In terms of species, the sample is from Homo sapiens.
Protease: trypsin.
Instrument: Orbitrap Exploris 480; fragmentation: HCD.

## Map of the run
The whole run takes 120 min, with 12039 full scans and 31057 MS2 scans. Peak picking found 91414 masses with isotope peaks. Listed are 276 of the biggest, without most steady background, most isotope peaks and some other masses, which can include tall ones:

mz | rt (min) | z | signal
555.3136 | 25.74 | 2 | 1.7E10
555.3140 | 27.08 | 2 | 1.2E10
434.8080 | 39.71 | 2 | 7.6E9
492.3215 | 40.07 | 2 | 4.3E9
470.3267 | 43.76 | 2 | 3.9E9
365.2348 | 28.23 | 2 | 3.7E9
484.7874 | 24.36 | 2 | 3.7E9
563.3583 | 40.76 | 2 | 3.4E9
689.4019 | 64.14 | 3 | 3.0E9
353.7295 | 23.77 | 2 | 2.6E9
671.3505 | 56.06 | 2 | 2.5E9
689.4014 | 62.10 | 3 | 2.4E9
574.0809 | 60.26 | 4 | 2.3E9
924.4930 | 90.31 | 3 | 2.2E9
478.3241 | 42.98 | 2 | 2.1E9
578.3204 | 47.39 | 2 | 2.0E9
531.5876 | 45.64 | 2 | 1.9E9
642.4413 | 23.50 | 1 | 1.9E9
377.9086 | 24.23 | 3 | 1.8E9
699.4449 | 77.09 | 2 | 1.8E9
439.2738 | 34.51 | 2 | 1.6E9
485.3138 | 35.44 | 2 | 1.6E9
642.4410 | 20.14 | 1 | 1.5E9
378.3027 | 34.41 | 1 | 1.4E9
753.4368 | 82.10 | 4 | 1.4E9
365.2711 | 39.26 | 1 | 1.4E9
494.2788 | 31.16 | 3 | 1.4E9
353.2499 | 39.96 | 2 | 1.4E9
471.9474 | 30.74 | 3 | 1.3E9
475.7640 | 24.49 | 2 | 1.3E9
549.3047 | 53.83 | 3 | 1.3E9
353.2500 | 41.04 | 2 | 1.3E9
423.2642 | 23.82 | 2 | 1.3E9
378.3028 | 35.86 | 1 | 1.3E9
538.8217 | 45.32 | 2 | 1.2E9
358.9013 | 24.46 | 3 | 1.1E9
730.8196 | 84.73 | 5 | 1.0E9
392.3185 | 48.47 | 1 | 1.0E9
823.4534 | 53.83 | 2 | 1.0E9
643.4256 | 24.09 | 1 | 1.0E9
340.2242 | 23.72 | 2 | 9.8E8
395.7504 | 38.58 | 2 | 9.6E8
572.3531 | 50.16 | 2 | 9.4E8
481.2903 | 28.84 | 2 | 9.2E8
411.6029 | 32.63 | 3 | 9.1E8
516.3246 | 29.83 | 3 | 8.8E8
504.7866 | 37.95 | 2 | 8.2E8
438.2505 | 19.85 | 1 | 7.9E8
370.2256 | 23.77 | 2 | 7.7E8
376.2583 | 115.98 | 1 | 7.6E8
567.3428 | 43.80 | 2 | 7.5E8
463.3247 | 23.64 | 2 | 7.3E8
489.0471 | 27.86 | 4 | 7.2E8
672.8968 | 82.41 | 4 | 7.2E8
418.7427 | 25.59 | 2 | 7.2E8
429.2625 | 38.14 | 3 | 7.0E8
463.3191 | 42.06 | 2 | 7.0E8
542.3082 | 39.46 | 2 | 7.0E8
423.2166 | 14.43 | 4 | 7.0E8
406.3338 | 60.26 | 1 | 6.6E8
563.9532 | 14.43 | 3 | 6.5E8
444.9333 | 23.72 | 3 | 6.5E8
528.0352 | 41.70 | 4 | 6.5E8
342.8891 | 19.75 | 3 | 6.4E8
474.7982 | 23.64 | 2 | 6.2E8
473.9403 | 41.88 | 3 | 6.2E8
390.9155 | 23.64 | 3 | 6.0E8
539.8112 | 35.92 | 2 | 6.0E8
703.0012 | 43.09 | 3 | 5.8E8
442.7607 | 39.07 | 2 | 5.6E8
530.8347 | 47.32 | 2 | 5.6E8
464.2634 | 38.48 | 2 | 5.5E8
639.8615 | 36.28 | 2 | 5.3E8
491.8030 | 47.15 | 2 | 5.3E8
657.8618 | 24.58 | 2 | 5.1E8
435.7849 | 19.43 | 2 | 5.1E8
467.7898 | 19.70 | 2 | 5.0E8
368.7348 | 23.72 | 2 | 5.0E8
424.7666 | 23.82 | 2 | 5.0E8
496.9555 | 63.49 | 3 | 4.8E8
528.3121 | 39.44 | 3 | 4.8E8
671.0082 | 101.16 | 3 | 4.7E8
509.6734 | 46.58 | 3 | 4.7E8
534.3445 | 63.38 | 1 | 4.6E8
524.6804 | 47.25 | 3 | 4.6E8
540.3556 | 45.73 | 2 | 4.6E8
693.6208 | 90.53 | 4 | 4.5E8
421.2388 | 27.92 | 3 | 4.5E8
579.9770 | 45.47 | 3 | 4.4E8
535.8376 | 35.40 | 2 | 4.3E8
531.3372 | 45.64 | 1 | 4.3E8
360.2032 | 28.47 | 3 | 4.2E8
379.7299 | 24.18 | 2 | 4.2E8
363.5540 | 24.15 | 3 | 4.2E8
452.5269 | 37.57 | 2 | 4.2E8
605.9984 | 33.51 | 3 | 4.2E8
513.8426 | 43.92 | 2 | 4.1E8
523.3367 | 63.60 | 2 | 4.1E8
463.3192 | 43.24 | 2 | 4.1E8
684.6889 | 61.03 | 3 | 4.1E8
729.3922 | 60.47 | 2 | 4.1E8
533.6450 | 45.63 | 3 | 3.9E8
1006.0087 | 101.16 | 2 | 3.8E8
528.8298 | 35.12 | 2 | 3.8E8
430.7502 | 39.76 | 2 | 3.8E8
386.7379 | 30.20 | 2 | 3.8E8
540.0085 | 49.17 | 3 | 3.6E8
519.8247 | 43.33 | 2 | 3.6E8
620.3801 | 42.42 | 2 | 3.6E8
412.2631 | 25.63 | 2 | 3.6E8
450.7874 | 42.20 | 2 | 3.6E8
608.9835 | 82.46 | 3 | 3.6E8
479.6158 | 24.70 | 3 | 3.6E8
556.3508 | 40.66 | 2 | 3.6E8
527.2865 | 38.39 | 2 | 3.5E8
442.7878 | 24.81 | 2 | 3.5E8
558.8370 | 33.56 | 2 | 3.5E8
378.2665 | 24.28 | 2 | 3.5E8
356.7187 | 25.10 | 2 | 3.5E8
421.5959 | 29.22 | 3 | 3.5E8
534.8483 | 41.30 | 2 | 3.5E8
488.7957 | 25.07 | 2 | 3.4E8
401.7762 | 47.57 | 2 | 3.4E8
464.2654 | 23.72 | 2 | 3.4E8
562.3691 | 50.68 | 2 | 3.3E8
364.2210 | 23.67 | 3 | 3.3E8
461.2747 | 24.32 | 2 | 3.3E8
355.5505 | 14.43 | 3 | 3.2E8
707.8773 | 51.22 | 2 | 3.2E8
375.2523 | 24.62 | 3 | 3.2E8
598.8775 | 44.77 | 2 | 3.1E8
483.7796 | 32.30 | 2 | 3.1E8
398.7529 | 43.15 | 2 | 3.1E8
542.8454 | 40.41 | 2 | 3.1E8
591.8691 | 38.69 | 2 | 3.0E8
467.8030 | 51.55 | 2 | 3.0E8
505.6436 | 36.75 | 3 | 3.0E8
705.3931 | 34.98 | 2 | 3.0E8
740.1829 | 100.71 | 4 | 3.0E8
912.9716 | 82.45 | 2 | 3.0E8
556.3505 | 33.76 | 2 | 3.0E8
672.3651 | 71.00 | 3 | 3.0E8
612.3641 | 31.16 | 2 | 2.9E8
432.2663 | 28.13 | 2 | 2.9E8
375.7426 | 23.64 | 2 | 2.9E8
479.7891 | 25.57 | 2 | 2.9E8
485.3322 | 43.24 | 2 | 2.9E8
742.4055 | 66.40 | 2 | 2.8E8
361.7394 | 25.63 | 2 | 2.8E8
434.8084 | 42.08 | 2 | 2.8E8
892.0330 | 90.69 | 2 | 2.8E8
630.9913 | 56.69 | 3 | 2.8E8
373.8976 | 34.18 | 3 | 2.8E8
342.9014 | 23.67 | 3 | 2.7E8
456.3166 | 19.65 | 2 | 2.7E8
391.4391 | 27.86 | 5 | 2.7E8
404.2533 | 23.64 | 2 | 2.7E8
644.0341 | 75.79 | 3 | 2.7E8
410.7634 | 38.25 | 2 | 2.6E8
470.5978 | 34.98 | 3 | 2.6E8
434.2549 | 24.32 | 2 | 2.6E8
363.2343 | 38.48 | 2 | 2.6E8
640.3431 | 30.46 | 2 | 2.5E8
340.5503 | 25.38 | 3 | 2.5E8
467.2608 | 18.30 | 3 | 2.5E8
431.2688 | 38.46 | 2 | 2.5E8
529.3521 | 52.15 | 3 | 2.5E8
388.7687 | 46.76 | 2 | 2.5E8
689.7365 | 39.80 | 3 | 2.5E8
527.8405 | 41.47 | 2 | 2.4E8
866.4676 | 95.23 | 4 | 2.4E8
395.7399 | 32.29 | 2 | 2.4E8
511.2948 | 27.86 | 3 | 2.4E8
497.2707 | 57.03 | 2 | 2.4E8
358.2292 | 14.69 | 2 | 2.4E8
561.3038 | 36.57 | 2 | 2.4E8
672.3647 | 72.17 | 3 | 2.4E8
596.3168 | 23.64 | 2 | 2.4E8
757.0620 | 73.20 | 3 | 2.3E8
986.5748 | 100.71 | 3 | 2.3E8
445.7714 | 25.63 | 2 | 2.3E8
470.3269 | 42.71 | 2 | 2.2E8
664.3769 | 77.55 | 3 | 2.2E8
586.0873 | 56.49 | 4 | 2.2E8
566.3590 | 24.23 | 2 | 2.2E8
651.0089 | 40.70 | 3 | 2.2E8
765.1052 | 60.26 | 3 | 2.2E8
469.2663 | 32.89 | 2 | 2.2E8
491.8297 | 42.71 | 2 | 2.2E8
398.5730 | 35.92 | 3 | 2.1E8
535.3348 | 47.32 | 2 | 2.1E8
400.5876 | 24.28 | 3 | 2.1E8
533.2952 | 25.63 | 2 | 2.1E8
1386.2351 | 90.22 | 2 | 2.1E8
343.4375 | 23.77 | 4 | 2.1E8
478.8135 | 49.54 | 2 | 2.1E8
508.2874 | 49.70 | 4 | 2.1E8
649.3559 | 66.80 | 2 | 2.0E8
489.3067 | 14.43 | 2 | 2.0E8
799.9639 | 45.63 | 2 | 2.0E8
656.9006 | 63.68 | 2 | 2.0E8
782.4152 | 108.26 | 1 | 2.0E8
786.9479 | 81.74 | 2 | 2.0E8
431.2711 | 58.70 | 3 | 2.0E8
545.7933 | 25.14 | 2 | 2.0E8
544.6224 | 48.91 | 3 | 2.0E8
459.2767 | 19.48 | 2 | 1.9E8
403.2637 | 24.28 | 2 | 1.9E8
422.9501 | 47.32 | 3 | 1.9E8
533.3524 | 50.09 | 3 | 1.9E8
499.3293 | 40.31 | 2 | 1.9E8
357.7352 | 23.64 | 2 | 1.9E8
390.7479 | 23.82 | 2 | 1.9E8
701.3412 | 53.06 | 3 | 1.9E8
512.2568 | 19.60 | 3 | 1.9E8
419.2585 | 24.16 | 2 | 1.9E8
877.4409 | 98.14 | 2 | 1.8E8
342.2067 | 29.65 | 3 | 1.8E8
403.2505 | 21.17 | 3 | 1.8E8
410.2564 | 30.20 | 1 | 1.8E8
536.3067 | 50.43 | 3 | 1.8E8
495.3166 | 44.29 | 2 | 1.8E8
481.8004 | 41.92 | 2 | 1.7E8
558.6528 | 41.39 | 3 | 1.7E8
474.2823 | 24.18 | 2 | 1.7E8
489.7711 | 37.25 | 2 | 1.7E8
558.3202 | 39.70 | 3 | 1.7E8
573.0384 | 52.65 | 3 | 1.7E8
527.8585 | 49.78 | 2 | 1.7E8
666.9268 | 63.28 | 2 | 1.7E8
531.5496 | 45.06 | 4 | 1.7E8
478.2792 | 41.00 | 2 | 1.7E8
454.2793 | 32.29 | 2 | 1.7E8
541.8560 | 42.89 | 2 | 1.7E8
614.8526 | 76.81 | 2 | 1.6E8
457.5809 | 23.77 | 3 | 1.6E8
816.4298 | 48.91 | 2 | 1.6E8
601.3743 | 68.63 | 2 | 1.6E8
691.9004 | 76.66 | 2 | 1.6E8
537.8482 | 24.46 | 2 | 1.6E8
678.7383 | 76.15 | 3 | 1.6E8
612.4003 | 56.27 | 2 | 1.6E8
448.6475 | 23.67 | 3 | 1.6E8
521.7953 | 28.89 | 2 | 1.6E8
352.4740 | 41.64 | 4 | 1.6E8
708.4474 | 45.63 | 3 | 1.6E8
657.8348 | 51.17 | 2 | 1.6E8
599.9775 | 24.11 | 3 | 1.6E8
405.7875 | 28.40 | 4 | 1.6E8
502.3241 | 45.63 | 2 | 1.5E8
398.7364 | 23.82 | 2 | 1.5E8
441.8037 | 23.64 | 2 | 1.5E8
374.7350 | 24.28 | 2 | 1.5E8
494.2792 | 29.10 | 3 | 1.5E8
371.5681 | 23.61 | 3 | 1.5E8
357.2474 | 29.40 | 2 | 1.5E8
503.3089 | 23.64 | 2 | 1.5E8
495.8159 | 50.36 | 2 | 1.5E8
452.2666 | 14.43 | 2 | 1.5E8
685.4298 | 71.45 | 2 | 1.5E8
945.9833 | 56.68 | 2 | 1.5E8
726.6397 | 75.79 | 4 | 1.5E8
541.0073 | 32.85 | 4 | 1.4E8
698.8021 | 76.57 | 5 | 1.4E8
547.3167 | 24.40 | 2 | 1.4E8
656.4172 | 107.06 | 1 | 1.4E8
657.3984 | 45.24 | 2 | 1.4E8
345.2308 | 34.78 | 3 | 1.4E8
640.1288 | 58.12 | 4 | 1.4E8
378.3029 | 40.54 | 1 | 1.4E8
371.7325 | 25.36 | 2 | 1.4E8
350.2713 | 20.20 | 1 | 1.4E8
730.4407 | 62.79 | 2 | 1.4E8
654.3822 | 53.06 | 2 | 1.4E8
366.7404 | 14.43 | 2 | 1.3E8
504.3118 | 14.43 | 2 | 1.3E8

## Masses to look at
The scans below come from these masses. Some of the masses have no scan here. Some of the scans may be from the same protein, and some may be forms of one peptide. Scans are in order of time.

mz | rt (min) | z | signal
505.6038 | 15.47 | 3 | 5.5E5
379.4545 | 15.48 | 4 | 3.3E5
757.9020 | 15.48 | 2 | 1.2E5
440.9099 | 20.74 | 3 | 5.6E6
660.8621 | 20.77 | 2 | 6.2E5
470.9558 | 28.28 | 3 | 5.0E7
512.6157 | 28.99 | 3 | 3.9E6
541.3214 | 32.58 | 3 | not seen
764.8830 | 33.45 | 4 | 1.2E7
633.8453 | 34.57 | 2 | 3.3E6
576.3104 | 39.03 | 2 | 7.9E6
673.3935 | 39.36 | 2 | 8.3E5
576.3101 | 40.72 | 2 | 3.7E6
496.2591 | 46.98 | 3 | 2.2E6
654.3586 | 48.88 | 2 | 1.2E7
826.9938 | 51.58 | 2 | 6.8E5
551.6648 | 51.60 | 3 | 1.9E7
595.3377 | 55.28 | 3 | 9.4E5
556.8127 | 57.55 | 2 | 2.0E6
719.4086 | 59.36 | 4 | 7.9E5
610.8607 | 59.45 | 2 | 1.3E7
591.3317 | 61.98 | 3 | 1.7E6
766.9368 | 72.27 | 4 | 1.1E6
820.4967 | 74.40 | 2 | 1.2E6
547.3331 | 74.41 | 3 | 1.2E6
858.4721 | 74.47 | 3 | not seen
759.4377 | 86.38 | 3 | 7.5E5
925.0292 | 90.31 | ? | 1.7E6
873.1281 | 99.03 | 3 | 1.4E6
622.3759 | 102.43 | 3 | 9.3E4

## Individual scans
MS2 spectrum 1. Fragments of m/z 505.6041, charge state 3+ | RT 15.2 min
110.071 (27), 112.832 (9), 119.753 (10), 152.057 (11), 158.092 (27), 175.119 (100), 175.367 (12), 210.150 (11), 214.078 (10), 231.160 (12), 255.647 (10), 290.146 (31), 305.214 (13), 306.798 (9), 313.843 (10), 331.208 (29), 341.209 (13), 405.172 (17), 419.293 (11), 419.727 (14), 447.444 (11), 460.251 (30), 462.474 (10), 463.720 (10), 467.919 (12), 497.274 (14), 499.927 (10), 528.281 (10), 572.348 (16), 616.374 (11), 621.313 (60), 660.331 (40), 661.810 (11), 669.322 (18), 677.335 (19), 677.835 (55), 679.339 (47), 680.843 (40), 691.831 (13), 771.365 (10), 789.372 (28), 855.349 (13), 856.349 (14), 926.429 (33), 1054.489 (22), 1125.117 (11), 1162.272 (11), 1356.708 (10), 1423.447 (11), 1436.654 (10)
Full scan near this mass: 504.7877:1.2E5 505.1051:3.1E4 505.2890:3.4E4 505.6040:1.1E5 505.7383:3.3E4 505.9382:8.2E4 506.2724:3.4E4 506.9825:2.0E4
Matches: {"(+304.21)-RQHEAEEGVR": "99%"}
Fragment matches: 110.07 Imm-H, 158.09 y_1-NH3, 175.12 y_1, 231.16 b_1++, 305.21 whole tag, 331.21 y_3, 419.73 b_4-NH3++, 460.25 y_4, 463.72 y_8++, 499.93 prec-NH3+++, 528.28 b_6++, 572.35 b_2-NH3, 621.31 b_8++, 660.33 y_6, 771.37 y_7-H2O, 789.37 y_7, 926.43 y_8, 1054.49 y_9

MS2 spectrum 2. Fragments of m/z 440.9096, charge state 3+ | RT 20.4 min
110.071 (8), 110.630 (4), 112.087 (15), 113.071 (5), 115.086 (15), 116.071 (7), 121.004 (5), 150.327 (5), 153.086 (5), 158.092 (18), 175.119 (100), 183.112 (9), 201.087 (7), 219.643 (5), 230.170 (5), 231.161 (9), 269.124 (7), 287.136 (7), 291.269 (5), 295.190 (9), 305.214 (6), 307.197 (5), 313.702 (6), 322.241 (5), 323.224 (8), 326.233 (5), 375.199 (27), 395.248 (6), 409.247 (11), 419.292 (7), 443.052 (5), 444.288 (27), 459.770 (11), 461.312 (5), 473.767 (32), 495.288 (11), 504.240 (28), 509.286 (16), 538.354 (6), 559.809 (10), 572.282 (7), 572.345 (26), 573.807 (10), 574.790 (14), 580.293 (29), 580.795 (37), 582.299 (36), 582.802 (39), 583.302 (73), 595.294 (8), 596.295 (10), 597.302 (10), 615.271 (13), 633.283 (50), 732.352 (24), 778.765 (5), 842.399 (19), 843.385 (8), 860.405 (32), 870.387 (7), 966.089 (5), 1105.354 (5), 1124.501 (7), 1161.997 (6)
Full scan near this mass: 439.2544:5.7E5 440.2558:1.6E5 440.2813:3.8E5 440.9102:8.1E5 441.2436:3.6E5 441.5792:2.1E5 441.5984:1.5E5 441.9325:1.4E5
Matches: {"(+304.21)-RQVEEAER": "99%"}
Fragment matches: 112.09 Imm-R-NH3, 158.09 y_1-NH3, 175.12 y_1, 201.09 EA internal, 231.16 b_1++, 287.14 y_2-NH3, 295.19 b_2++, 305.21 whole tag, 375.20 y_3, 409.25 b_4++, 461.31 b_1, 473.77 b_5++, 504.24 y_4, 509.29 b_6++, 572.35 b_2-NH3, 573.81 b_7++, 615.27 y_5-H2O, 633.28 y_5, 732.35 y_6, 842.40 y_7-H2O, 843.39 y_7-NH3, 860.41 y_7

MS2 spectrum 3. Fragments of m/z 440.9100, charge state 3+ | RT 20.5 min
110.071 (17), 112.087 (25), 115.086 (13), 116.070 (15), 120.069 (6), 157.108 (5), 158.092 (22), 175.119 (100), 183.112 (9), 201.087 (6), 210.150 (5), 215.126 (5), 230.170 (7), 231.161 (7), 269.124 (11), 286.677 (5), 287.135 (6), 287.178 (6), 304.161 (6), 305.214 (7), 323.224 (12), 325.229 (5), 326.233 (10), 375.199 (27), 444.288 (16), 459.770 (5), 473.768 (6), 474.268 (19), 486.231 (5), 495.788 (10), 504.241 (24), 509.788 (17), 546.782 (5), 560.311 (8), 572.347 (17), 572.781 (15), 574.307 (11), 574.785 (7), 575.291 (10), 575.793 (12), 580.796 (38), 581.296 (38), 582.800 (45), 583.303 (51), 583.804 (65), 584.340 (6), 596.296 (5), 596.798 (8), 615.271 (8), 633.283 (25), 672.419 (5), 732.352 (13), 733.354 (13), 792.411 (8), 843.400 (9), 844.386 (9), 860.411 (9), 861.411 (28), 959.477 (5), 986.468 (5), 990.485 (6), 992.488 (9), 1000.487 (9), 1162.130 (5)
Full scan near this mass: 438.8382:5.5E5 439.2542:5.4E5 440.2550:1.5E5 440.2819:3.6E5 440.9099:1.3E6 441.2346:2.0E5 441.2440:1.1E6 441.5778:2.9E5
Same precursor as scan 2 and at about the same time. Shared peaks include that scan's b_1++, b_5++, y_1, y_3, y_4, y_5, y_6 and y_7.
Matches: {"(+304.21)-RQVEEAER": "99%"}
Fragment matches: 112.09 Imm-R-NH3, 157.11 y_1-H2O, 158.09 y_1-NH3, 175.12 y_1, 231.16 b_1++, 286.68 b_2-NH3++, 287.14 y_2-NH3, 304.16 y_2, 305.21 whole tag, 375.20 y_3, 473.77 b_5++, 486.23 y_4-H2O, 504.24 y_4, 572.35 b_2-NH3, 615.27 y_5-H2O, 633.28 y_5, 732.35 y_6, 860.41 y_7

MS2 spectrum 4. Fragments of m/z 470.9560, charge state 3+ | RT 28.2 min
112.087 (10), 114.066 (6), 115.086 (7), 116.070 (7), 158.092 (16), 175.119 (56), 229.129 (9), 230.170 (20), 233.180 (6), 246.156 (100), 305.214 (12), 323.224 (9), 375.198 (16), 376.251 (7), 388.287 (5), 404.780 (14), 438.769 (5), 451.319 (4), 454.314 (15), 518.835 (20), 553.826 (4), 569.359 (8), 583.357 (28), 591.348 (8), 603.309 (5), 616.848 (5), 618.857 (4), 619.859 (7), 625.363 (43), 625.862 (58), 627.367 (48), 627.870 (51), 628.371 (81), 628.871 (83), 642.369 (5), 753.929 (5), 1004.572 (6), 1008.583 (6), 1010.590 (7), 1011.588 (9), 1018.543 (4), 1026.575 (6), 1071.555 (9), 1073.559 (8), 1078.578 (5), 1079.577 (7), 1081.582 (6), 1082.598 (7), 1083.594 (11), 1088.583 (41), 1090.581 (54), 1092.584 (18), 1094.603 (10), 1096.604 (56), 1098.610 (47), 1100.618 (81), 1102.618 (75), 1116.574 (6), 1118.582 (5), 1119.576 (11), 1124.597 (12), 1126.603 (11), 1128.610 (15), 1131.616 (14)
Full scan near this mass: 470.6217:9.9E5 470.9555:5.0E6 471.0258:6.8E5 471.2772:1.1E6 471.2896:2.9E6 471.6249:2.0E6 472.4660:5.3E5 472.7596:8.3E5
Matches: {"(+304.21)-AK(+304.21)VEEAR": "99%"}
Fragment matches: 112.09 Imm-R-NH3, 158.09 y_1-NH3, 175.12 y_1, 229.13 y_2-NH3, 246.16 y_2, 305.21 whole tag, 375.20 y_3, 376.25 b_1, 404.78 b_2++, 454.31 b_3++, 518.84 b_4++, 583.36 b_5++, 603.31 y_5

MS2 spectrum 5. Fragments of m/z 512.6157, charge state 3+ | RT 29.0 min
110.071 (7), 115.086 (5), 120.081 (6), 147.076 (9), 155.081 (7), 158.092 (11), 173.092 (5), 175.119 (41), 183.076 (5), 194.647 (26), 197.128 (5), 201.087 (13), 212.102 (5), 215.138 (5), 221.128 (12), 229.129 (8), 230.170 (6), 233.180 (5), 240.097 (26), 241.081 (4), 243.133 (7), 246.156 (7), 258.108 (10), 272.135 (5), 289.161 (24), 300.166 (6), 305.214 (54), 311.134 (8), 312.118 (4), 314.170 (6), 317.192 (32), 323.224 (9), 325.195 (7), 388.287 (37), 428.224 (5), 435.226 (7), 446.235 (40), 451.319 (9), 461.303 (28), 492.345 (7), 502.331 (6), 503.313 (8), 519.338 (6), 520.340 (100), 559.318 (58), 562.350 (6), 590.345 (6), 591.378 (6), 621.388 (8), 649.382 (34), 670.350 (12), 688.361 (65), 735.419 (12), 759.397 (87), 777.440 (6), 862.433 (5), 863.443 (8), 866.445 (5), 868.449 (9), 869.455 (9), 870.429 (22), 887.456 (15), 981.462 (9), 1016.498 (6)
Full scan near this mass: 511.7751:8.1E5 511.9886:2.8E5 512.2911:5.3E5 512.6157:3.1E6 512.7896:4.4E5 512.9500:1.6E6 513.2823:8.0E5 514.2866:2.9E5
Matches: {"SK(+304.21)EQAELEAAR": "99%"}
Fragment matches: 158.09 y_1-NH3, 173.09 AE-CO internal, 175.12 y_1, 183.08 AE-H2O internal, 201.09 AE internal, 215.14 EL-CO internal, 229.13 y_2-NH3, 240.10 EQ-H2O internal, 243.13 EL internal, 246.16 y_2, 258.11 EQ internal, 300.17 y_3-NH3, 305.21 whole tag, 314.17 AEL internal, 317.19 y_3, 325.20 b_3++, 428.22 y_4-H2O, 435.23 y_8-H2O++, 446.24 y_4, 492.35 a_2, 502.33 b_2-H2O, 503.31 b_2-NH3, 520.34 b_2, 559.32 y_5, 562.35 K(+304.21)E internal, 621.39 a_3, 649.38 b_3, 670.35 y_6-H2O, 688.36 y_6, 759.40 y_7, 777.44 b_4, 870.43 y_8-NH3, 887.46 y_8, 1016.50 y_9

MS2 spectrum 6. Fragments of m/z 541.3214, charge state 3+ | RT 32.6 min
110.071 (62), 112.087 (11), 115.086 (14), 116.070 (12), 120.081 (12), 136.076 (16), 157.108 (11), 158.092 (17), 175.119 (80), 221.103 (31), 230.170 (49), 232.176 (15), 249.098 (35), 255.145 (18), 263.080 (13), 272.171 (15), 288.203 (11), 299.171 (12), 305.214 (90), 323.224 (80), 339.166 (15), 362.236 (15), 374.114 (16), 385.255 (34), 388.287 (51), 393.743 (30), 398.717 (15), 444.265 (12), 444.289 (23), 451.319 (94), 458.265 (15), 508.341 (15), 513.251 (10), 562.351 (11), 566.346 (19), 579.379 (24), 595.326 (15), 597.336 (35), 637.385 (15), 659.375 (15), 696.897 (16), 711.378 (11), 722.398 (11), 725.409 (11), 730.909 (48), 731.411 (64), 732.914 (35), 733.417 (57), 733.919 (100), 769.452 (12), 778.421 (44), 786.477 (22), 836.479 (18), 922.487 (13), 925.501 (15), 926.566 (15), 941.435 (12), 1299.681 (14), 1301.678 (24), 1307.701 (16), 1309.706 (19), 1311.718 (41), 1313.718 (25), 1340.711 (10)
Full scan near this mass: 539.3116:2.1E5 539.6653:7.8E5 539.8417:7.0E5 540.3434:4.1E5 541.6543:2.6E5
Matches: {"(+304.21)-RPLDEQQK(+304.21)": "90%"}
Fragment matches: 112.09 Imm-R-NH3, 305.21 whole tag, 393.74 b_4++, 451.32 y_1, 458.27 b_5++, 562.35 y_2-NH3, 579.38 y_2, 769.45 b_4-NH3, 786.48 b_4, 836.48 y_4

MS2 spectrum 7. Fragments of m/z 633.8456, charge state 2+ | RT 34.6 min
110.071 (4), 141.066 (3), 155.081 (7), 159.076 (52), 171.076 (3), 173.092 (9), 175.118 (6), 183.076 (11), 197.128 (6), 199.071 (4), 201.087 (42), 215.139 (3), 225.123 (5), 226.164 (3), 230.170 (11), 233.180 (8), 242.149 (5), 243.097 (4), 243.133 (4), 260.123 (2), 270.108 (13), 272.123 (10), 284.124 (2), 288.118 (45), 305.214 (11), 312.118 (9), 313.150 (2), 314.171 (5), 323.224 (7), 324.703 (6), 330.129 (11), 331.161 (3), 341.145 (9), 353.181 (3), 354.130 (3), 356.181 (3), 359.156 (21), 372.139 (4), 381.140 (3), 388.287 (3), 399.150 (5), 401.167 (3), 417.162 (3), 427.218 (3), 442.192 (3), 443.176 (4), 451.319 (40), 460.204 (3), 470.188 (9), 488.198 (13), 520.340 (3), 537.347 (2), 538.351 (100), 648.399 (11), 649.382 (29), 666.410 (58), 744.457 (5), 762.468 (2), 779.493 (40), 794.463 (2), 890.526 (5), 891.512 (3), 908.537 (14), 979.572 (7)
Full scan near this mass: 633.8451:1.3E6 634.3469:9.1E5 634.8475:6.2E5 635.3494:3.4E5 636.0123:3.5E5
Matches: {"SAEAELQSK(+304.21)": "99%"}
Fragment matches: 141.07 b_2-H2O, 159.08 b_2, 173.09 AE-CO internal, 183.08 AE-H2O internal, 201.09 AE internal, 215.14 EL-CO internal, 225.12 EL-H2O internal, 242.15 LQ internal, 243.13 EL internal, 260.12 a_3, 270.11 b_3-H2O, 272.12 AEA internal, 288.12 b_3, 305.21 whole tag, 312.12 EAE-H2O internal, 314.17 AEL internal, 330.13 EAE internal, 331.16 a_4, 341.15 b_4-H2O, 359.16 b_4, 401.17 AEAE internal, 451.32 y_1, 460.20 a_5, 470.19 b_5-H2O, 488.20 b_5, 520.34 y_2-H2O, 538.35 y_2, 648.40 y_3-H2O, 649.38 y_3-NH3, 666.41 y_3, 762.47 y_4-NH3, 779.49 y_4, 890.53 y_5-H2O, 891.51 y_5-NH3, 908.54 y_5, 979.57 y_6

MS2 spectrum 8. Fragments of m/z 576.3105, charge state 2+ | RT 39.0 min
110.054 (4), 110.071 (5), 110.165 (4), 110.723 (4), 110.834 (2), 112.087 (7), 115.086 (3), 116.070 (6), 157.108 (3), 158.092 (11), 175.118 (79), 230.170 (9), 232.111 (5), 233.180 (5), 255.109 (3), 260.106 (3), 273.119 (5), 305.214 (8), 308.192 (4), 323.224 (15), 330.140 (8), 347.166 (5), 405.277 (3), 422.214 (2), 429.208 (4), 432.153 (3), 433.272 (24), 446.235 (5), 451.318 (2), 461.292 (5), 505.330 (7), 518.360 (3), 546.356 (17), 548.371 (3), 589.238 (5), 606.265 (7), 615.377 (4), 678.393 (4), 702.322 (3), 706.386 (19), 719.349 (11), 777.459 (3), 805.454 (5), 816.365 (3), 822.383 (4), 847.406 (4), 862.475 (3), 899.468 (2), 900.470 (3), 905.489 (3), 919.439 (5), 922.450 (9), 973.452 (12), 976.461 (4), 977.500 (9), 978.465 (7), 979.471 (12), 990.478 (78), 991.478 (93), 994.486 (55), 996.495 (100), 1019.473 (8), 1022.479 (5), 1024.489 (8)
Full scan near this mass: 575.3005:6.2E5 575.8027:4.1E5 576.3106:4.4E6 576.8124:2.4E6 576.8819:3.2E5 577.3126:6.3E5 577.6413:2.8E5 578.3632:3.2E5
Matches: {"(+304.21)-QIC(+57.02)VGDR": "99%"}
Fragment matches: 112.09 Imm-R-NH3, 157.11 y_1-H2O, 158.09 y_1-NH3, 175.12 y_1, 273.12 y_2-NH3, 305.21 whole tag, 330.14 y_3-NH3, 347.17 y_3, 405.28 a_1, 429.21 y_4-NH3, 432.15 C(+57.02)VGD internal, 433.27 b_1, 446.24 y_4, 518.36 a_2, 546.36 b_2, 589.24 y_5-NH3, 606.27 y_5, 678.39 a_3, 702.32 y_6-NH3, 706.39 b_3, 719.35 y_6, 777.46 a_4, 805.45 b_4, 862.48 b_5, 977.50 b_6

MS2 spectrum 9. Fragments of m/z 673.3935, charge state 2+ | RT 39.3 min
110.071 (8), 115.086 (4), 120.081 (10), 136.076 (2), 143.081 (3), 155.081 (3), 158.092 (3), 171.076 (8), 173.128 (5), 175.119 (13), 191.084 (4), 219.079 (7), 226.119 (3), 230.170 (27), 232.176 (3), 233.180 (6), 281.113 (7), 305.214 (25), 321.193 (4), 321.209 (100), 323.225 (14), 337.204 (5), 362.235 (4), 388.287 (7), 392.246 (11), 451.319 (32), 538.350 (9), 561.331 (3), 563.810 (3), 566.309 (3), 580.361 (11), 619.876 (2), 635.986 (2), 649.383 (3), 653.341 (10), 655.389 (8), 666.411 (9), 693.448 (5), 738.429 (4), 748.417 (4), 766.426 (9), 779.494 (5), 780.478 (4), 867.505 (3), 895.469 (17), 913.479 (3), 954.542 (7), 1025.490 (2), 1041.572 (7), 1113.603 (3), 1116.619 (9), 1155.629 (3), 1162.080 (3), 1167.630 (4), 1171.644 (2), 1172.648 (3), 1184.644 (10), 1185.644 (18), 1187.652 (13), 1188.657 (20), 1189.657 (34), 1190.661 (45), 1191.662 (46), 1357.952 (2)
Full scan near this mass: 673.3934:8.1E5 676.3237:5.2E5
Matches: {"(+304.21)-SSSEISK(+304.21)": "45%"}
Fragment matches: 305.21 whole tag, 392.25 b_1, 451.32 y_1, 538.35 y_2, 566.31 b_3, 780.48 y_4, 867.51 y_5, 895.47 b_6, 954.54 y_6

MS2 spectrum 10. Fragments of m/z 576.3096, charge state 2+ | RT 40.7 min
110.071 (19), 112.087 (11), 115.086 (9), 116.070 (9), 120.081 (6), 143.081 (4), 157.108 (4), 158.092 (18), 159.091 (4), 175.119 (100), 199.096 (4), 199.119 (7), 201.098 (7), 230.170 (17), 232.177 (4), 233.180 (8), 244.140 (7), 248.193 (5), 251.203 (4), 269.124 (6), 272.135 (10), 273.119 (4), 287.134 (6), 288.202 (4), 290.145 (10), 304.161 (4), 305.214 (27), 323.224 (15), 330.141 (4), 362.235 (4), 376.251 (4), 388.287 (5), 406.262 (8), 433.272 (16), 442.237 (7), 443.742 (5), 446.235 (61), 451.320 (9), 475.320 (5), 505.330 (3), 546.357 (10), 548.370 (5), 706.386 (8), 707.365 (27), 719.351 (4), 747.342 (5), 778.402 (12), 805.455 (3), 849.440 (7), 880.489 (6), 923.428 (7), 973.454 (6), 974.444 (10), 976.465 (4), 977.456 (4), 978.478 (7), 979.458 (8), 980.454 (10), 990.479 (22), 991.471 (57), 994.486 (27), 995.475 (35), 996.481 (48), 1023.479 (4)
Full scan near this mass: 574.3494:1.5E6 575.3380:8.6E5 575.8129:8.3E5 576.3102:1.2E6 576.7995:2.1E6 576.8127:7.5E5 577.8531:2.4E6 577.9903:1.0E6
Same precursor as scan 8, but 2 min later. The peaks in common include that scan's b_1, b_2, b_3, b_4, y_1, y_4 and y_6.
Matches: {"(+304.21)-QIC(+57.02)VGDR": "99%"}
Fragment matches: 112.09 Imm-R-NH3, 157.11 y_1-H2O, 158.09 y_1-NH3, 175.12 y_1, 272.14 y_2-H2O, 273.12 y_2-NH3, 290.15 y_2, 305.21 whole tag, 330.14 y_3-NH3, 433.27 b_1, 446.24 y_4, 546.36 b_2, 706.39 b_3, 719.35 y_6, 805.46 b_4

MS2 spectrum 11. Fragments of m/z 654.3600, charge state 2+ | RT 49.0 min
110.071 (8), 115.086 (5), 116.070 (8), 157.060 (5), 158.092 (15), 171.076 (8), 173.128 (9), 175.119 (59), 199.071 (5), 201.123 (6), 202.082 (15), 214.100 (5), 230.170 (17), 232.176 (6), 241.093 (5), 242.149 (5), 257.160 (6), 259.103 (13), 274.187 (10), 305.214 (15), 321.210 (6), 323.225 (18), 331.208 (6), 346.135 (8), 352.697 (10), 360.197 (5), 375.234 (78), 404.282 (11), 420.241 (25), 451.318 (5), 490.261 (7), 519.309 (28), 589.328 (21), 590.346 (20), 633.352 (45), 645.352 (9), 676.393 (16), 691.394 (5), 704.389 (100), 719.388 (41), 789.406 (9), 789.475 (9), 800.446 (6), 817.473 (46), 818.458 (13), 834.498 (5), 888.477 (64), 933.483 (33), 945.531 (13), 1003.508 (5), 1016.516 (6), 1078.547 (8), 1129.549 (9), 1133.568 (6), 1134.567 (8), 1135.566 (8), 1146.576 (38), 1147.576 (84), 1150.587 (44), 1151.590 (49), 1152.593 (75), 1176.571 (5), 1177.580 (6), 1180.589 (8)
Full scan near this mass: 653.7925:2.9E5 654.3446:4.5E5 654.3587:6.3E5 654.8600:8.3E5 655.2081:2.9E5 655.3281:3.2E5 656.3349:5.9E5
Matches: {"(+304.21)-DVAEVDTVR": "99%"}
Fragment matches: 158.09 y_1-NH3, 175.12 y_1, 257.16 y_2-NH3, 274.19 y_2, 305.21 whole tag, 375.23 y_3, 420.24 b_1, 490.26 y_4, 519.31 b_2, 589.33 y_5, 590.35 b_3, 645.35 prec-H2O++, 691.39 a_4, 719.39 b_4, 789.41 y_7, 800.45 b_5-H2O, 818.46 b_5, 888.48 y_8, 933.48 b_6, 1016.52 b_7-H2O

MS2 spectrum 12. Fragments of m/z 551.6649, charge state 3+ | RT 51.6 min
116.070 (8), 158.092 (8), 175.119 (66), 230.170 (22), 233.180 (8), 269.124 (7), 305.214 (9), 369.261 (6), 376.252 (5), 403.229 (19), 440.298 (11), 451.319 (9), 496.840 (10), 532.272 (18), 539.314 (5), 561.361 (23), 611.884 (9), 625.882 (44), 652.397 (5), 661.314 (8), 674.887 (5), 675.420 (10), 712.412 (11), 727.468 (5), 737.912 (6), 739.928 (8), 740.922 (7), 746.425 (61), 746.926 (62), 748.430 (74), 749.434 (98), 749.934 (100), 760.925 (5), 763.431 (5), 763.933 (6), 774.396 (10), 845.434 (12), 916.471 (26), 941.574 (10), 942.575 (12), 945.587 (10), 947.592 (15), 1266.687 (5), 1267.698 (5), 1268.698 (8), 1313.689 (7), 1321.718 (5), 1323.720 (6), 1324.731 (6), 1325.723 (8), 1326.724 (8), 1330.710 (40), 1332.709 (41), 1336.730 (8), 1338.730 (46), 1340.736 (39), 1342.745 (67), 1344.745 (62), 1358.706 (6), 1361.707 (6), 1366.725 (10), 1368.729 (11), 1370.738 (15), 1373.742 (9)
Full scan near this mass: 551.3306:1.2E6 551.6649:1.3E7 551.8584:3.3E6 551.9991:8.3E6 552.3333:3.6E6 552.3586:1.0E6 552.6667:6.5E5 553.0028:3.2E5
Matches: {"(+304.21)-K(+304.21)AALEEVER": "99%"}
Fragment matches: 158.09 y_1-NH3, 175.12 y_1, 305.21 whole tag, 369.26 b_1++, 403.23 y_3, 440.30 b_3++, 496.84 b_4++, 532.27 y_4, 561.36 b_5++, 625.88 b_6++, 661.31 y_5, 675.42 b_7++, 774.40 y_6, 845.43 y_7, 916.47 y_8

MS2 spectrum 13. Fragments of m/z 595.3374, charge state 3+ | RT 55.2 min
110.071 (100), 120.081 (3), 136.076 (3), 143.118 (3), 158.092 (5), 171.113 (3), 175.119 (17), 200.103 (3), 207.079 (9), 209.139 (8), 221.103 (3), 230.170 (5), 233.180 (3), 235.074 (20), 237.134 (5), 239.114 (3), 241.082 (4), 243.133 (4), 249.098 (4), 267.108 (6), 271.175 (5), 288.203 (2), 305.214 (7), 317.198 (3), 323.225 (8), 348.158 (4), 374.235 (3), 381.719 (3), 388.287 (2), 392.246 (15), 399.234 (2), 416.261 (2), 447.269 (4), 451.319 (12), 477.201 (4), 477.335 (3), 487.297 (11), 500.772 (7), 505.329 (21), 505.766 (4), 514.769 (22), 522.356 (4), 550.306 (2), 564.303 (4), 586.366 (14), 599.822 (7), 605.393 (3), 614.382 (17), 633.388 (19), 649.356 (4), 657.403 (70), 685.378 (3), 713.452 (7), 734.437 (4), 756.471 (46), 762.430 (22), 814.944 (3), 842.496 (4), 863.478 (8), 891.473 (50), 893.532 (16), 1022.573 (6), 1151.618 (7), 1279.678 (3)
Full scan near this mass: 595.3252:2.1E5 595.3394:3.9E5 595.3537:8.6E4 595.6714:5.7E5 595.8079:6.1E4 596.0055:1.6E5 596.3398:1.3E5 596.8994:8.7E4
Matches: {"(+304.21)-SLQEEHVAVAQLR": "99%"}
Fragment matches: 110.07 Imm-H, 143.12 VA-CO internal, 158.09 y_1-NH3, 171.11 VA internal, 175.12 y_1, 200.10 AQ internal, 209.14 HV-CO internal, 237.13 HV internal, 239.11 EH-CO internal, 249.10 EH-H2O internal, 267.11 EH internal, 271.18 y_2-NH3, 288.20 y_2, 305.21 whole tag, 392.25 b_1, 399.23 y_3-NH3, 416.26 y_3, 447.27 y_8++, 477.34 a_2, 487.30 y_4, 505.33 b_2, 505.77 b_6-H2O++, 514.77 b_6++, 564.30 b_7++, 586.37 y_5, 599.82 b_8++, 605.39 a_3, 633.39 b_3, 649.36 b_9++, 657.40 y_6, 734.44 a_4, 756.47 y_7, 762.43 b_4, 863.48 a_5, 891.47 b_5, 893.53 y_8, 1022.57 y_9, 1151.62 y_10, 1279.68 y_11

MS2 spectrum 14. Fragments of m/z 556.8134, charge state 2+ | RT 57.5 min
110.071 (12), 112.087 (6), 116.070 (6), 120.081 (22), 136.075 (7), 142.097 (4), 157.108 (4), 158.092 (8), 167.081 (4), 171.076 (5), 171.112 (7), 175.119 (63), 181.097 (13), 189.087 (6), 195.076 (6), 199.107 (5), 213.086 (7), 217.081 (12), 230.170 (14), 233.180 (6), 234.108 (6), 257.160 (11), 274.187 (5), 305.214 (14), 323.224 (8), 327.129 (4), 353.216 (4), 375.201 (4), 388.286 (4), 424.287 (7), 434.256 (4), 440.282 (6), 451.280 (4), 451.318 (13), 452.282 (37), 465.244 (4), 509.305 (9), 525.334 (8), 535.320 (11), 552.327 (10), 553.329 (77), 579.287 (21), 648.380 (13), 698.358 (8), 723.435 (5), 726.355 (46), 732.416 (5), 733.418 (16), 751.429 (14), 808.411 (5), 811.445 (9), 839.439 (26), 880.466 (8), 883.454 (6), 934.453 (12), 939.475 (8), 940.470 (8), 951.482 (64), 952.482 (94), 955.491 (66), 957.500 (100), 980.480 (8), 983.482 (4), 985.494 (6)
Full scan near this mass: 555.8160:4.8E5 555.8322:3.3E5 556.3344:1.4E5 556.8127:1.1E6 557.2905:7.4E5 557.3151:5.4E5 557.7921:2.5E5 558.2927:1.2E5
Matches: {"(+304.21)-C(+57.02)GGFLVR": "95%"}
Fragment matches: 112.09 Imm-R-NH3, 120.08 Imm-F, 157.11 y_1-H2O, 158.09 y_1-NH3, 175.12 y_1, 257.16 y_2-NH3, 274.19 y_2, 305.21 whole tag, 375.20 GGFL internal, 465.24 b_1, 579.29 b_3, 648.38 y_6, 698.36 a_4, 726.36 b_4, 811.45 a_5, 839.44 b_5

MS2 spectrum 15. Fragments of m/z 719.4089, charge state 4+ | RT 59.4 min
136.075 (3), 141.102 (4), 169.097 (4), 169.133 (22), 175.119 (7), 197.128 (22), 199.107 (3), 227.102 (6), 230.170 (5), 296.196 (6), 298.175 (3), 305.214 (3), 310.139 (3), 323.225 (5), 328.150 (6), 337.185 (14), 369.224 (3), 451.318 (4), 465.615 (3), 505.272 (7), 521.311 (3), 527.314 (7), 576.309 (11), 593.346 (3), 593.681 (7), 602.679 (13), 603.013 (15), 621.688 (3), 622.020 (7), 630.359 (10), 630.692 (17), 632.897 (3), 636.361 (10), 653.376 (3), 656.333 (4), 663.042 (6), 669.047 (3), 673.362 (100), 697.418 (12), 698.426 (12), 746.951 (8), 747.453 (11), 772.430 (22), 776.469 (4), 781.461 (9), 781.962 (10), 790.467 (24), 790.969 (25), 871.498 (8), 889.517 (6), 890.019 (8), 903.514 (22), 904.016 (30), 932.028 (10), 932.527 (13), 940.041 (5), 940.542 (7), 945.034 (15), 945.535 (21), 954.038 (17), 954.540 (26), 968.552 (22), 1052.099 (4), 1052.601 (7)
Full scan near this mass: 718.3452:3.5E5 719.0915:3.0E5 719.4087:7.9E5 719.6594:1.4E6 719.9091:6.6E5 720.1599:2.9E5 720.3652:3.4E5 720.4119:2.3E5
Matches: {"(+304.21)-RK(+304.21)ELEEVSPETPVVPATTQR": "99%"}
Fragment matches: 141.10 PA-CO internal, 169.10 PA internal, 169.13 PV-CO internal, 175.12 y_1, 197.13 PV internal, 199.11 TP internal, 227.10 PE internal, 296.20 PVV internal, 298.18 TPV internal, 305.21 whole tag, 310.14 PET-H2O internal, 328.15 PET internal, 337.19 y_6++, 505.27 y_4, 527.31 b_8+++, 576.31 y_5, 602.68 b_10+++, 603.01 b_10+++ isotope, 632.90 b_5++, 636.36 b_11+++, 656.33 y_6-NH3, 673.36 y_6, 697.42 b_6++, 746.95 b_7++, 747.45 b_7++ isotope, 772.43 y_7, 781.46 b_8-H2O++, 781.96 b_8-H2O++ isotope, 790.47 b_8++, 790.97 b_8++ isotope, 871.50 y_8, 903.51 b_10++, 904.02 b_10++ isotope, 945.03 b_11-H2O++, 945.54 b_11-H2O++ isotope, 954.04 b_11++, 954.54 b_11++ isotope, 968.55 y_9, 1052.10 b_13++, 1052.60 b_13++ isotope

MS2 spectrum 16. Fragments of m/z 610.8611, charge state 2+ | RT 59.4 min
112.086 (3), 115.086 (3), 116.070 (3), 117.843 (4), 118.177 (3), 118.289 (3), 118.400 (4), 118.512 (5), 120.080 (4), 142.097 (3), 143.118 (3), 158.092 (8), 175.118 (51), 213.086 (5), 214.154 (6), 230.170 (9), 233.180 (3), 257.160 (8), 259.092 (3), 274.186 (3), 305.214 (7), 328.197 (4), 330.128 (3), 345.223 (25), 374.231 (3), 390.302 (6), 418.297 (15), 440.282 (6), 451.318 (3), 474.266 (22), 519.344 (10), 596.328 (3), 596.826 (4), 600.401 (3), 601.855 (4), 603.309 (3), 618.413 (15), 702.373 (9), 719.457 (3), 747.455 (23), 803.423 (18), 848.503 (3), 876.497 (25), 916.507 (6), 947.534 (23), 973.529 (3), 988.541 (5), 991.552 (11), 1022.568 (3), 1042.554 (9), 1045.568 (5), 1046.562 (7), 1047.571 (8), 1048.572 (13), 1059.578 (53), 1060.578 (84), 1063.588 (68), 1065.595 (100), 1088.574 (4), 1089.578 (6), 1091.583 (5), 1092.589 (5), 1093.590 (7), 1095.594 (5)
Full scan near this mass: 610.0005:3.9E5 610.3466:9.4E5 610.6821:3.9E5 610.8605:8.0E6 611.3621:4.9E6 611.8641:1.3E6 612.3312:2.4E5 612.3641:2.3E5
Matches: {"(+304.21)-LTVEEAVR": "99%"}
Fragment matches: 112.09 Imm-R-NH3, 158.09 y_1-NH3, 175.12 y_1, 257.16 y_2-NH3, 274.19 y_2, 305.21 whole tag, 328.20 y_3-NH3, 330.13 EEA internal, 345.22 y_3, 390.30 a_1, 418.30 b_1, 474.27 y_4, 519.34 b_2, 600.40 b_3-H2O, 601.86 prec-H2O++, 603.31 y_5, 618.41 b_3, 702.37 y_6, 719.46 a_4, 747.46 b_4, 803.42 y_7, 848.50 a_5, 876.50 b_5, 947.53 b_6

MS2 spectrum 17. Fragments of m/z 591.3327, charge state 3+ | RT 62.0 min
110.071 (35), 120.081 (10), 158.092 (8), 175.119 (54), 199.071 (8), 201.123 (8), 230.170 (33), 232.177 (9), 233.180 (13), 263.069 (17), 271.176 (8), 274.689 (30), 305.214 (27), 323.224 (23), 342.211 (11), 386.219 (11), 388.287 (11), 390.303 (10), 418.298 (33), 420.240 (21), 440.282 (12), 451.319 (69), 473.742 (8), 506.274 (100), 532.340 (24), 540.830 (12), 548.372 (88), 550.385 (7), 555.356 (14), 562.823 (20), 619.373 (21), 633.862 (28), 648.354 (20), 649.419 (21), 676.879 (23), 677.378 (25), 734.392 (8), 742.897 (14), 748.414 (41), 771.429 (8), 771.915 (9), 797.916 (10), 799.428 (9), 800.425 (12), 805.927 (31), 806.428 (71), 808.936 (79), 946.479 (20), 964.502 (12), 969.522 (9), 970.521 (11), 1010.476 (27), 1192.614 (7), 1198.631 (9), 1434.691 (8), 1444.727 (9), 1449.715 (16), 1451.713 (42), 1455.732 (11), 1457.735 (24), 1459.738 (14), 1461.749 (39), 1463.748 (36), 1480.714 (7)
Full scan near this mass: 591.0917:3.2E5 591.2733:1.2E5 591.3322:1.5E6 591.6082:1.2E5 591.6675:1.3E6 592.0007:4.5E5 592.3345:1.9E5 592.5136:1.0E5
Matches: {"(+304.21)-DLDK(+304.21)ADSMIR": "99%"}
Fragment matches: 158.09 y_1-NH3, 175.12 y_1, 271.18 y_2-NH3, 305.21 whole tag, 420.24 b_1, 506.27 y_4, 540.83 b_4++, 562.82 y_7++, 619.37 DK(+304.21)A internal, 633.86 b_6++, 648.35 b_3, 676.88 y_9++, 677.38 b_7++, 742.90 b_8++

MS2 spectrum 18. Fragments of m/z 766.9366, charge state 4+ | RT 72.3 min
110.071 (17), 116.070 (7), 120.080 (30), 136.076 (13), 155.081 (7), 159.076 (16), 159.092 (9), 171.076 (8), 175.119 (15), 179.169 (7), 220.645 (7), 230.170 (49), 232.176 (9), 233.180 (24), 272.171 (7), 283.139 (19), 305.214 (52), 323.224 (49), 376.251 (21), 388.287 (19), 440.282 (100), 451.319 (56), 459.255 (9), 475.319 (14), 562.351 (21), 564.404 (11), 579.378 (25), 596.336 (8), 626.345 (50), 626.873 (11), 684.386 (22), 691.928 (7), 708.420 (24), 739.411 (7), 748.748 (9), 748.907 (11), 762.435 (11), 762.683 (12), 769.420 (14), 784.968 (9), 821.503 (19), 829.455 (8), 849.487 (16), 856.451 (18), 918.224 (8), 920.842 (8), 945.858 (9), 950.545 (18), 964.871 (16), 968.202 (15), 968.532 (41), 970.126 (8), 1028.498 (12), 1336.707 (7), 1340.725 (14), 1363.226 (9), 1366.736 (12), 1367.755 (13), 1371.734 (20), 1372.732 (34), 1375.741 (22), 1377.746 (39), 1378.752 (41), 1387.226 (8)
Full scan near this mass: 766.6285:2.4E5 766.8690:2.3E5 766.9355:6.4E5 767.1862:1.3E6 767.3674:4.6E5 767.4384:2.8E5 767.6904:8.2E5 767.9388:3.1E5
Matches: {"(+304.21)-AVTK(+304.21)DEDEWK(+304.21)ELEQK(+304.21)": "99%"}
Fragment matches: 159.09 Imm-W, 305.21 whole tag, 376.25 b_1, 451.32 y_1, 475.32 b_2, 562.35 b_5++, 579.38 y_2, 626.87 b_6++, 684.39 b_7++, 691.93 y_6++, 708.42 y_3, 748.75 b_11+++, 748.91 b_8++, 762.44 prec-H2O++++, 762.68 prec-NH3++++, 784.97 y_7++, 821.50 y_4, 829.46 b_13+++, 849.49 y_8++, 950.55 y_5, 1367.76 b_7

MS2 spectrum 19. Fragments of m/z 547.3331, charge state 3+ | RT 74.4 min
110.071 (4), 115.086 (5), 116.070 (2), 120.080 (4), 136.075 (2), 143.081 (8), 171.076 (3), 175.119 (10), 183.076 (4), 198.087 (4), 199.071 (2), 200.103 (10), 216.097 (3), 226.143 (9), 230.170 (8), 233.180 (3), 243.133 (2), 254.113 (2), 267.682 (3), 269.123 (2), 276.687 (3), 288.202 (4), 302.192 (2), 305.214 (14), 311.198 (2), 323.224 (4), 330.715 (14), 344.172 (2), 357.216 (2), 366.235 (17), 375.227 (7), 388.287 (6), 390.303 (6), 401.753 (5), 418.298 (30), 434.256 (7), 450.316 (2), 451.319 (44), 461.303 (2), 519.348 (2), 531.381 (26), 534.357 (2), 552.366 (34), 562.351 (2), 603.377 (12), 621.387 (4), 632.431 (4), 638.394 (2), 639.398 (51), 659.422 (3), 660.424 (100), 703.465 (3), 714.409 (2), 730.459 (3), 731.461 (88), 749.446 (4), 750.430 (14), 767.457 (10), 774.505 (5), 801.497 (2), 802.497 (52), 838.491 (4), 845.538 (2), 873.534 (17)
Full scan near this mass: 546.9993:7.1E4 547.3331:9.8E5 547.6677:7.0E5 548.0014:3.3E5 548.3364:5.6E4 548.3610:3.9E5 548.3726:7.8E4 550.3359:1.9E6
Matches: {"(+304.21)-LLEAAAQSTK(+304.21)": "99%"}
Fragment matches: 115.09 AA-CO internal, 143.08 AA internal, 198.09 QS-H2O internal, 200.10 AQ internal, 216.10 QS internal, 243.13 LE internal, 267.68 y_2-H2O++, 276.69 y_2++, 305.21 whole tag, 311.20 y_3-H2O++, 375.23 y_4-H2O++, 390.30 a_1, 418.30 b_1, 451.32 y_1, 531.38 b_2, 534.36 y_2-H2O, 552.37 y_2, 621.39 y_3-H2O, 632.43 a_3, 639.40 y_3, 660.42 b_3, 703.47 a_4, 731.46 b_4, 749.45 y_4-H2O, 750.43 y_4-NH3, 767.46 y_4, 774.51 a_5, 802.50 b_5, 838.49 y_5, 845.54 a_6, 873.53 b_6

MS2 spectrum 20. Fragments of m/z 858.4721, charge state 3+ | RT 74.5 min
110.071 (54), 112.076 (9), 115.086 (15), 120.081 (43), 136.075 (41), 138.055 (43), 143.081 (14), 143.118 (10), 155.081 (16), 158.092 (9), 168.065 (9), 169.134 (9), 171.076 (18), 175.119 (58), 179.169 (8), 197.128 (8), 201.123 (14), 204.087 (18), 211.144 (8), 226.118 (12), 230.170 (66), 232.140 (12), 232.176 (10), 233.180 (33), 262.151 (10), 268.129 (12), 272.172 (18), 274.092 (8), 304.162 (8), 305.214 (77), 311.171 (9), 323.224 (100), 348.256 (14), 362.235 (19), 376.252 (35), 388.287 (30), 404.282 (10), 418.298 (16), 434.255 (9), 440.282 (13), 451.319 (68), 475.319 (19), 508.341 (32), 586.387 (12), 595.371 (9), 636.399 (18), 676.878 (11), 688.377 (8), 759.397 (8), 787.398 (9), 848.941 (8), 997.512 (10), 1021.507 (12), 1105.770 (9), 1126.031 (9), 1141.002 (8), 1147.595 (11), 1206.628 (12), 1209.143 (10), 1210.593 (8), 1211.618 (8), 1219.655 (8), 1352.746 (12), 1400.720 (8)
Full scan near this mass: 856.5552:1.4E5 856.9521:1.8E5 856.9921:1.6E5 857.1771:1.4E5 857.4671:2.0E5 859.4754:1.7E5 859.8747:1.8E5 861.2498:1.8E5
Matches: none found

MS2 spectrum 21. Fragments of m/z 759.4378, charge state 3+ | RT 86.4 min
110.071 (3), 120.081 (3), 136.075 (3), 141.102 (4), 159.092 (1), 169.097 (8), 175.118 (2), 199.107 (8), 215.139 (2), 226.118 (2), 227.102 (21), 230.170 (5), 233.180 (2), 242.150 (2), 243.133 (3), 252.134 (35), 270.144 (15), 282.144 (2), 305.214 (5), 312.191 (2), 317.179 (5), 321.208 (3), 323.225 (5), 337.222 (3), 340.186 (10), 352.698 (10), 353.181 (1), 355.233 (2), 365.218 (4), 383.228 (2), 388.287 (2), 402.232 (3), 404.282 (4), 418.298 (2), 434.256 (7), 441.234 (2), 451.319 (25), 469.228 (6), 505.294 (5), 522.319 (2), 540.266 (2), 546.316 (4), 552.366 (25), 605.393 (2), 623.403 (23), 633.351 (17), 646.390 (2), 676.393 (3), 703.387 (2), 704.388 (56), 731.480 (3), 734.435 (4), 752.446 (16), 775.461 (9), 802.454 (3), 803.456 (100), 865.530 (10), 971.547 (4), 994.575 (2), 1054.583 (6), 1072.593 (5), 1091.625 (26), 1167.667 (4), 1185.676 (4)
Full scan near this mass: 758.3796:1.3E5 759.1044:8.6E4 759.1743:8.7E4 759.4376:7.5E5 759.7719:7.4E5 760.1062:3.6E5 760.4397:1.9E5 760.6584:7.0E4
Matches: {"(+304.21)-EAQAVPATLPELEATK(+304.21)": "99%"}
Fragment matches: 141.10 PA-CO internal, 169.10 PA internal, 199.11 PE-CO internal, 215.14 TL internal, 227.10 PE internal, 243.13 EL internal, 252.13 PAT-H2O internal, 270.14 PAT internal, 305.21 whole tag, 312.19 TLP internal, 340.19 LPE internal, 383.23 PATL internal, 434.26 b_1, 441.23 TLPE internal, 451.32 y_1, 469.23 PELE internal, 505.29 b_2, 540.27 PELEA internal, 546.32 y_7++, 552.37 y_2, 605.39 y_3-H2O, 623.40 y_3, 633.35 b_3, 676.39 a_4, 704.39 b_4, 734.44 y_4-H2O, 752.45 y_4, 775.46 a_5, 803.46 b_5, 865.53 y_5, 971.55 b_7, 994.58 y_6, 1054.58 b_8-H2O, 1072.59 b_8, 1091.63 y_7, 1167.67 b_9-H2O, 1185.68 b_9

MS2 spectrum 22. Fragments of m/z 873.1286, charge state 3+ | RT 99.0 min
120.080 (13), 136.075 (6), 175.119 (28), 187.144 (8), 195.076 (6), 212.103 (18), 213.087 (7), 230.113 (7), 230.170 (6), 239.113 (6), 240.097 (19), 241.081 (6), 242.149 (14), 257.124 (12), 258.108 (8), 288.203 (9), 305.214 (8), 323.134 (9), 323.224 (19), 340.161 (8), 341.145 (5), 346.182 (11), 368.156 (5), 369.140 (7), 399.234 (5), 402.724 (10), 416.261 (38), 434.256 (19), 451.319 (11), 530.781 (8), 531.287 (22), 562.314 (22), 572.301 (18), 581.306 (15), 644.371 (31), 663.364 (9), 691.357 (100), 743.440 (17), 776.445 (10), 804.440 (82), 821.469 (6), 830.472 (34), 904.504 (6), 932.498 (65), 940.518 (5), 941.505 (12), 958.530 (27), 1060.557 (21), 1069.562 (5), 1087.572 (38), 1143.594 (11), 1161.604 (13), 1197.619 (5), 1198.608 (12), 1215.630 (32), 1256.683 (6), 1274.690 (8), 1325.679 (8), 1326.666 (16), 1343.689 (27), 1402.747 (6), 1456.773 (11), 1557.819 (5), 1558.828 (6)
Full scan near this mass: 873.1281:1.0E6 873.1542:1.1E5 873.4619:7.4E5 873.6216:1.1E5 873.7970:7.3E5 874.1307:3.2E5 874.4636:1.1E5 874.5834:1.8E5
Matches: {"(+304.21)-EQELQQTLQQEQSVLDQLR": "99%"}
Fragment matches: 175.12 y_1, 212.10 QT-H2O internal, 230.11 QT internal, 240.10 QE-H2O internal, 242.15 LQ internal, 257.12 QQ internal, 258.11 QE internal, 288.20 y_2, 305.21 whole tag, 399.23 y_3-NH3, 416.26 y_3, 434.26 b_1, 531.29 y_4, 562.31 b_2, 644.37 y_5, 663.36 a_3, 691.36 b_3, 743.44 y_6, 776.45 a_4, 804.44 b_4, 830.47 y_7, 904.50 a_5, 932.50 b_5, 940.52 y_8-H2O, 941.51 y_8-NH3, 958.53 y_8, 1060.56 b_6, 1069.56 y_9-H2O, 1087.57 y_9, 1143.59 b_7-H2O, 1161.60 b_7, 1197.62 y_10-H2O, 1198.61 y_10-NH3, 1215.63 y_10, 1256.68 b_8-H2O, 1274.69 b_8, 1325.68 y_11-H2O, 1326.67 y_11-NH3, 1343.69 y_11, 1402.75 b_9, 1456.77 y_12, 1557.82 y_13, 1558.83 y_13 isotope

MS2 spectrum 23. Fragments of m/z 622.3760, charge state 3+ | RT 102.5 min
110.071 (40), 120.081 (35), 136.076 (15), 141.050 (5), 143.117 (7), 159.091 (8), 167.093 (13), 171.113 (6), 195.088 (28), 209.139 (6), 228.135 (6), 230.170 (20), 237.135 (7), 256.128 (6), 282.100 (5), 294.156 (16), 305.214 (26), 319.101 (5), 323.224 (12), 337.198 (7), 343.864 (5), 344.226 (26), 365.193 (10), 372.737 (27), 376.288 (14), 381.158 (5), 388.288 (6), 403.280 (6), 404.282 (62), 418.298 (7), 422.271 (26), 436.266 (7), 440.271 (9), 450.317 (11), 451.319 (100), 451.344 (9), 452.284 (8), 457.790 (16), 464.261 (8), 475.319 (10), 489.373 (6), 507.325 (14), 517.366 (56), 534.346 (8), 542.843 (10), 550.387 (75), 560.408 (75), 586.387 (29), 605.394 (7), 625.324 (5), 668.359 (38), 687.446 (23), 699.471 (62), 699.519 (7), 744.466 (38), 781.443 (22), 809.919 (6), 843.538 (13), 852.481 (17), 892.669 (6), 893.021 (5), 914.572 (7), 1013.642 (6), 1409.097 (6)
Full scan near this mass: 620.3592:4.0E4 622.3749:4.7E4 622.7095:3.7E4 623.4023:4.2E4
Matches: {"(+304.21)-VLC(+47.98)LAVAVGHVK(+304.21)": "90%"}
Fragment matches: 110.07 Imm-H, 143.12 AV-CO internal, 167.09 GH-CO internal, 171.11 AV internal, 195.09 GH internal, 209.14 HV-CO internal, 228.14 AVG internal, 237.14 HV internal, 294.16 VGH internal, 305.21 whole tag, 344.23 y_3++, 365.19 AVGH internal, 372.74 y_4++, 376.29 a_1, 404.28 b_1, 422.27 y_5++, 451.32 y_1, 457.79 y_6++, 489.37 a_2, 507.33 y_7++, 517.37 b_2, 542.84 y_8++, 550.39 y_2, 668.36 b_3, 687.45 y_3, 744.47 y_4, 781.44 b_4, 843.54 y_5, 852.48 b_5, 914.57 y_6, 1013.64 y_7

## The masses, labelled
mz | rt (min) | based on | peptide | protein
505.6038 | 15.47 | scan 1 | (+304.21)-RQHEAEEGVR | PLEC
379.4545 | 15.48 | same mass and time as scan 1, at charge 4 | (+304.21)-RQHEAEEGVR | PLEC
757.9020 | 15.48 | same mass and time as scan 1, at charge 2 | (+304.21)-RQHEAEEGVR | PLEC
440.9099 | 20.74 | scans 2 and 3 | (+304.21)-RQVEEAER | PLEC
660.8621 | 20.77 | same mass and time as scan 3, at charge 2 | (+304.21)-RQVEEAER | PLEC
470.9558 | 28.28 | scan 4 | (+304.21)-AK(+304.21)VEEAR | PLEC (or a close relative)
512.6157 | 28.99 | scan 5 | SK(+304.21)EQAELEAAR | PLEC
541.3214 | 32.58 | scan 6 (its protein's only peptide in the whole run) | (+304.21)-RPLDEQQK(+304.21) | TGFBRAP1 (rests on one peptide)
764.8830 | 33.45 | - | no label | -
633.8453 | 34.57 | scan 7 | SAEAELQSK(+304.21) | PLEC
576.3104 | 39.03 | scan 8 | (+304.21)-QIC(+57.02)VGDR | CTSG
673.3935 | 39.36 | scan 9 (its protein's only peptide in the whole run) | (+304.21)-SSSEISK(+304.21) (only a guess) | SCN8A, if the peptide is right (rests on one peptide)
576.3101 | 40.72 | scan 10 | (+304.21)-QIC(+57.02)VGDR | CTSG
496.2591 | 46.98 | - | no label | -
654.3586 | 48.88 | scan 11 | (+304.21)-DVAEVDTVR | PLEC
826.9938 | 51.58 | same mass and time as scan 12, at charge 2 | (+304.21)-K(+304.21)AALEEVER | PLEC
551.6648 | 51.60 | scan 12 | (+304.21)-K(+304.21)AALEEVER | PLEC
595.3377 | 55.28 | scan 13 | (+304.21)-SLQEEHVAVAQLR | PLEC
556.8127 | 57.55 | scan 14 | (+304.21)-C(+57.02)GGFLVR | CTSG
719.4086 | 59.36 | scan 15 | (+304.21)-RK(+304.21)ELEEVSPETPVVPATTQR | PLEC
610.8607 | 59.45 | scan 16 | (+304.21)-LTVEEAVR | PLEC (or a close relative)
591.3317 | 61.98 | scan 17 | (+304.21)-DLDK(+304.21)ADSMIR | PLEC
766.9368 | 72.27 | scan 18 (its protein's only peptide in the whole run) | (+304.21)-AVTK(+304.21)DEDEWK(+304.21)ELEQK(+304.21) | CDV3 (rests on one peptide)
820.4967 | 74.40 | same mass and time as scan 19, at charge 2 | (+304.21)-LLEAAAQSTK(+304.21) | PLEC
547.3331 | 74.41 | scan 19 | (+304.21)-LLEAAAQSTK(+304.21) | PLEC
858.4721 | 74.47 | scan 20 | no label | -
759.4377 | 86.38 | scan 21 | (+304.21)-EAQAVPATLPELEATK(+304.21) | PLEC
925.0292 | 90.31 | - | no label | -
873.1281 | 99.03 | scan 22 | (+304.21)-EQELQQTLQQEQSVLDQLR | PLEC
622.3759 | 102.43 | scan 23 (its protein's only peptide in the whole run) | (+304.21)-VLC(+47.98)LAVAVGHVK(+304.21) | RPL10A (rests on one peptide)

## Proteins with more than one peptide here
- Scans 1, 2, 3, 4, 5, 7, 11, 12, 13, 15, 16, 17, 19, 21 and 22: 14 peptides of Plectin (PLEC, Q15149). These scans cover residues 142-161, 578-587, 1251-1266, 1710-1718, 1732-1744, 2098-2108, 2142-2150, 2153-2159, 2199-2217, 2246-2253, 2695-2704, 3146-3154, 4122-4129 and 4600-4609 of its 4684 residues. 2 of the peptides could also come from a close relative.
- Scans 8, 10 and 14: 2 peptides of Cathepsin G (CTSG, P08311). These scans cover residues 49-55 and 184-190 of its 255 residues.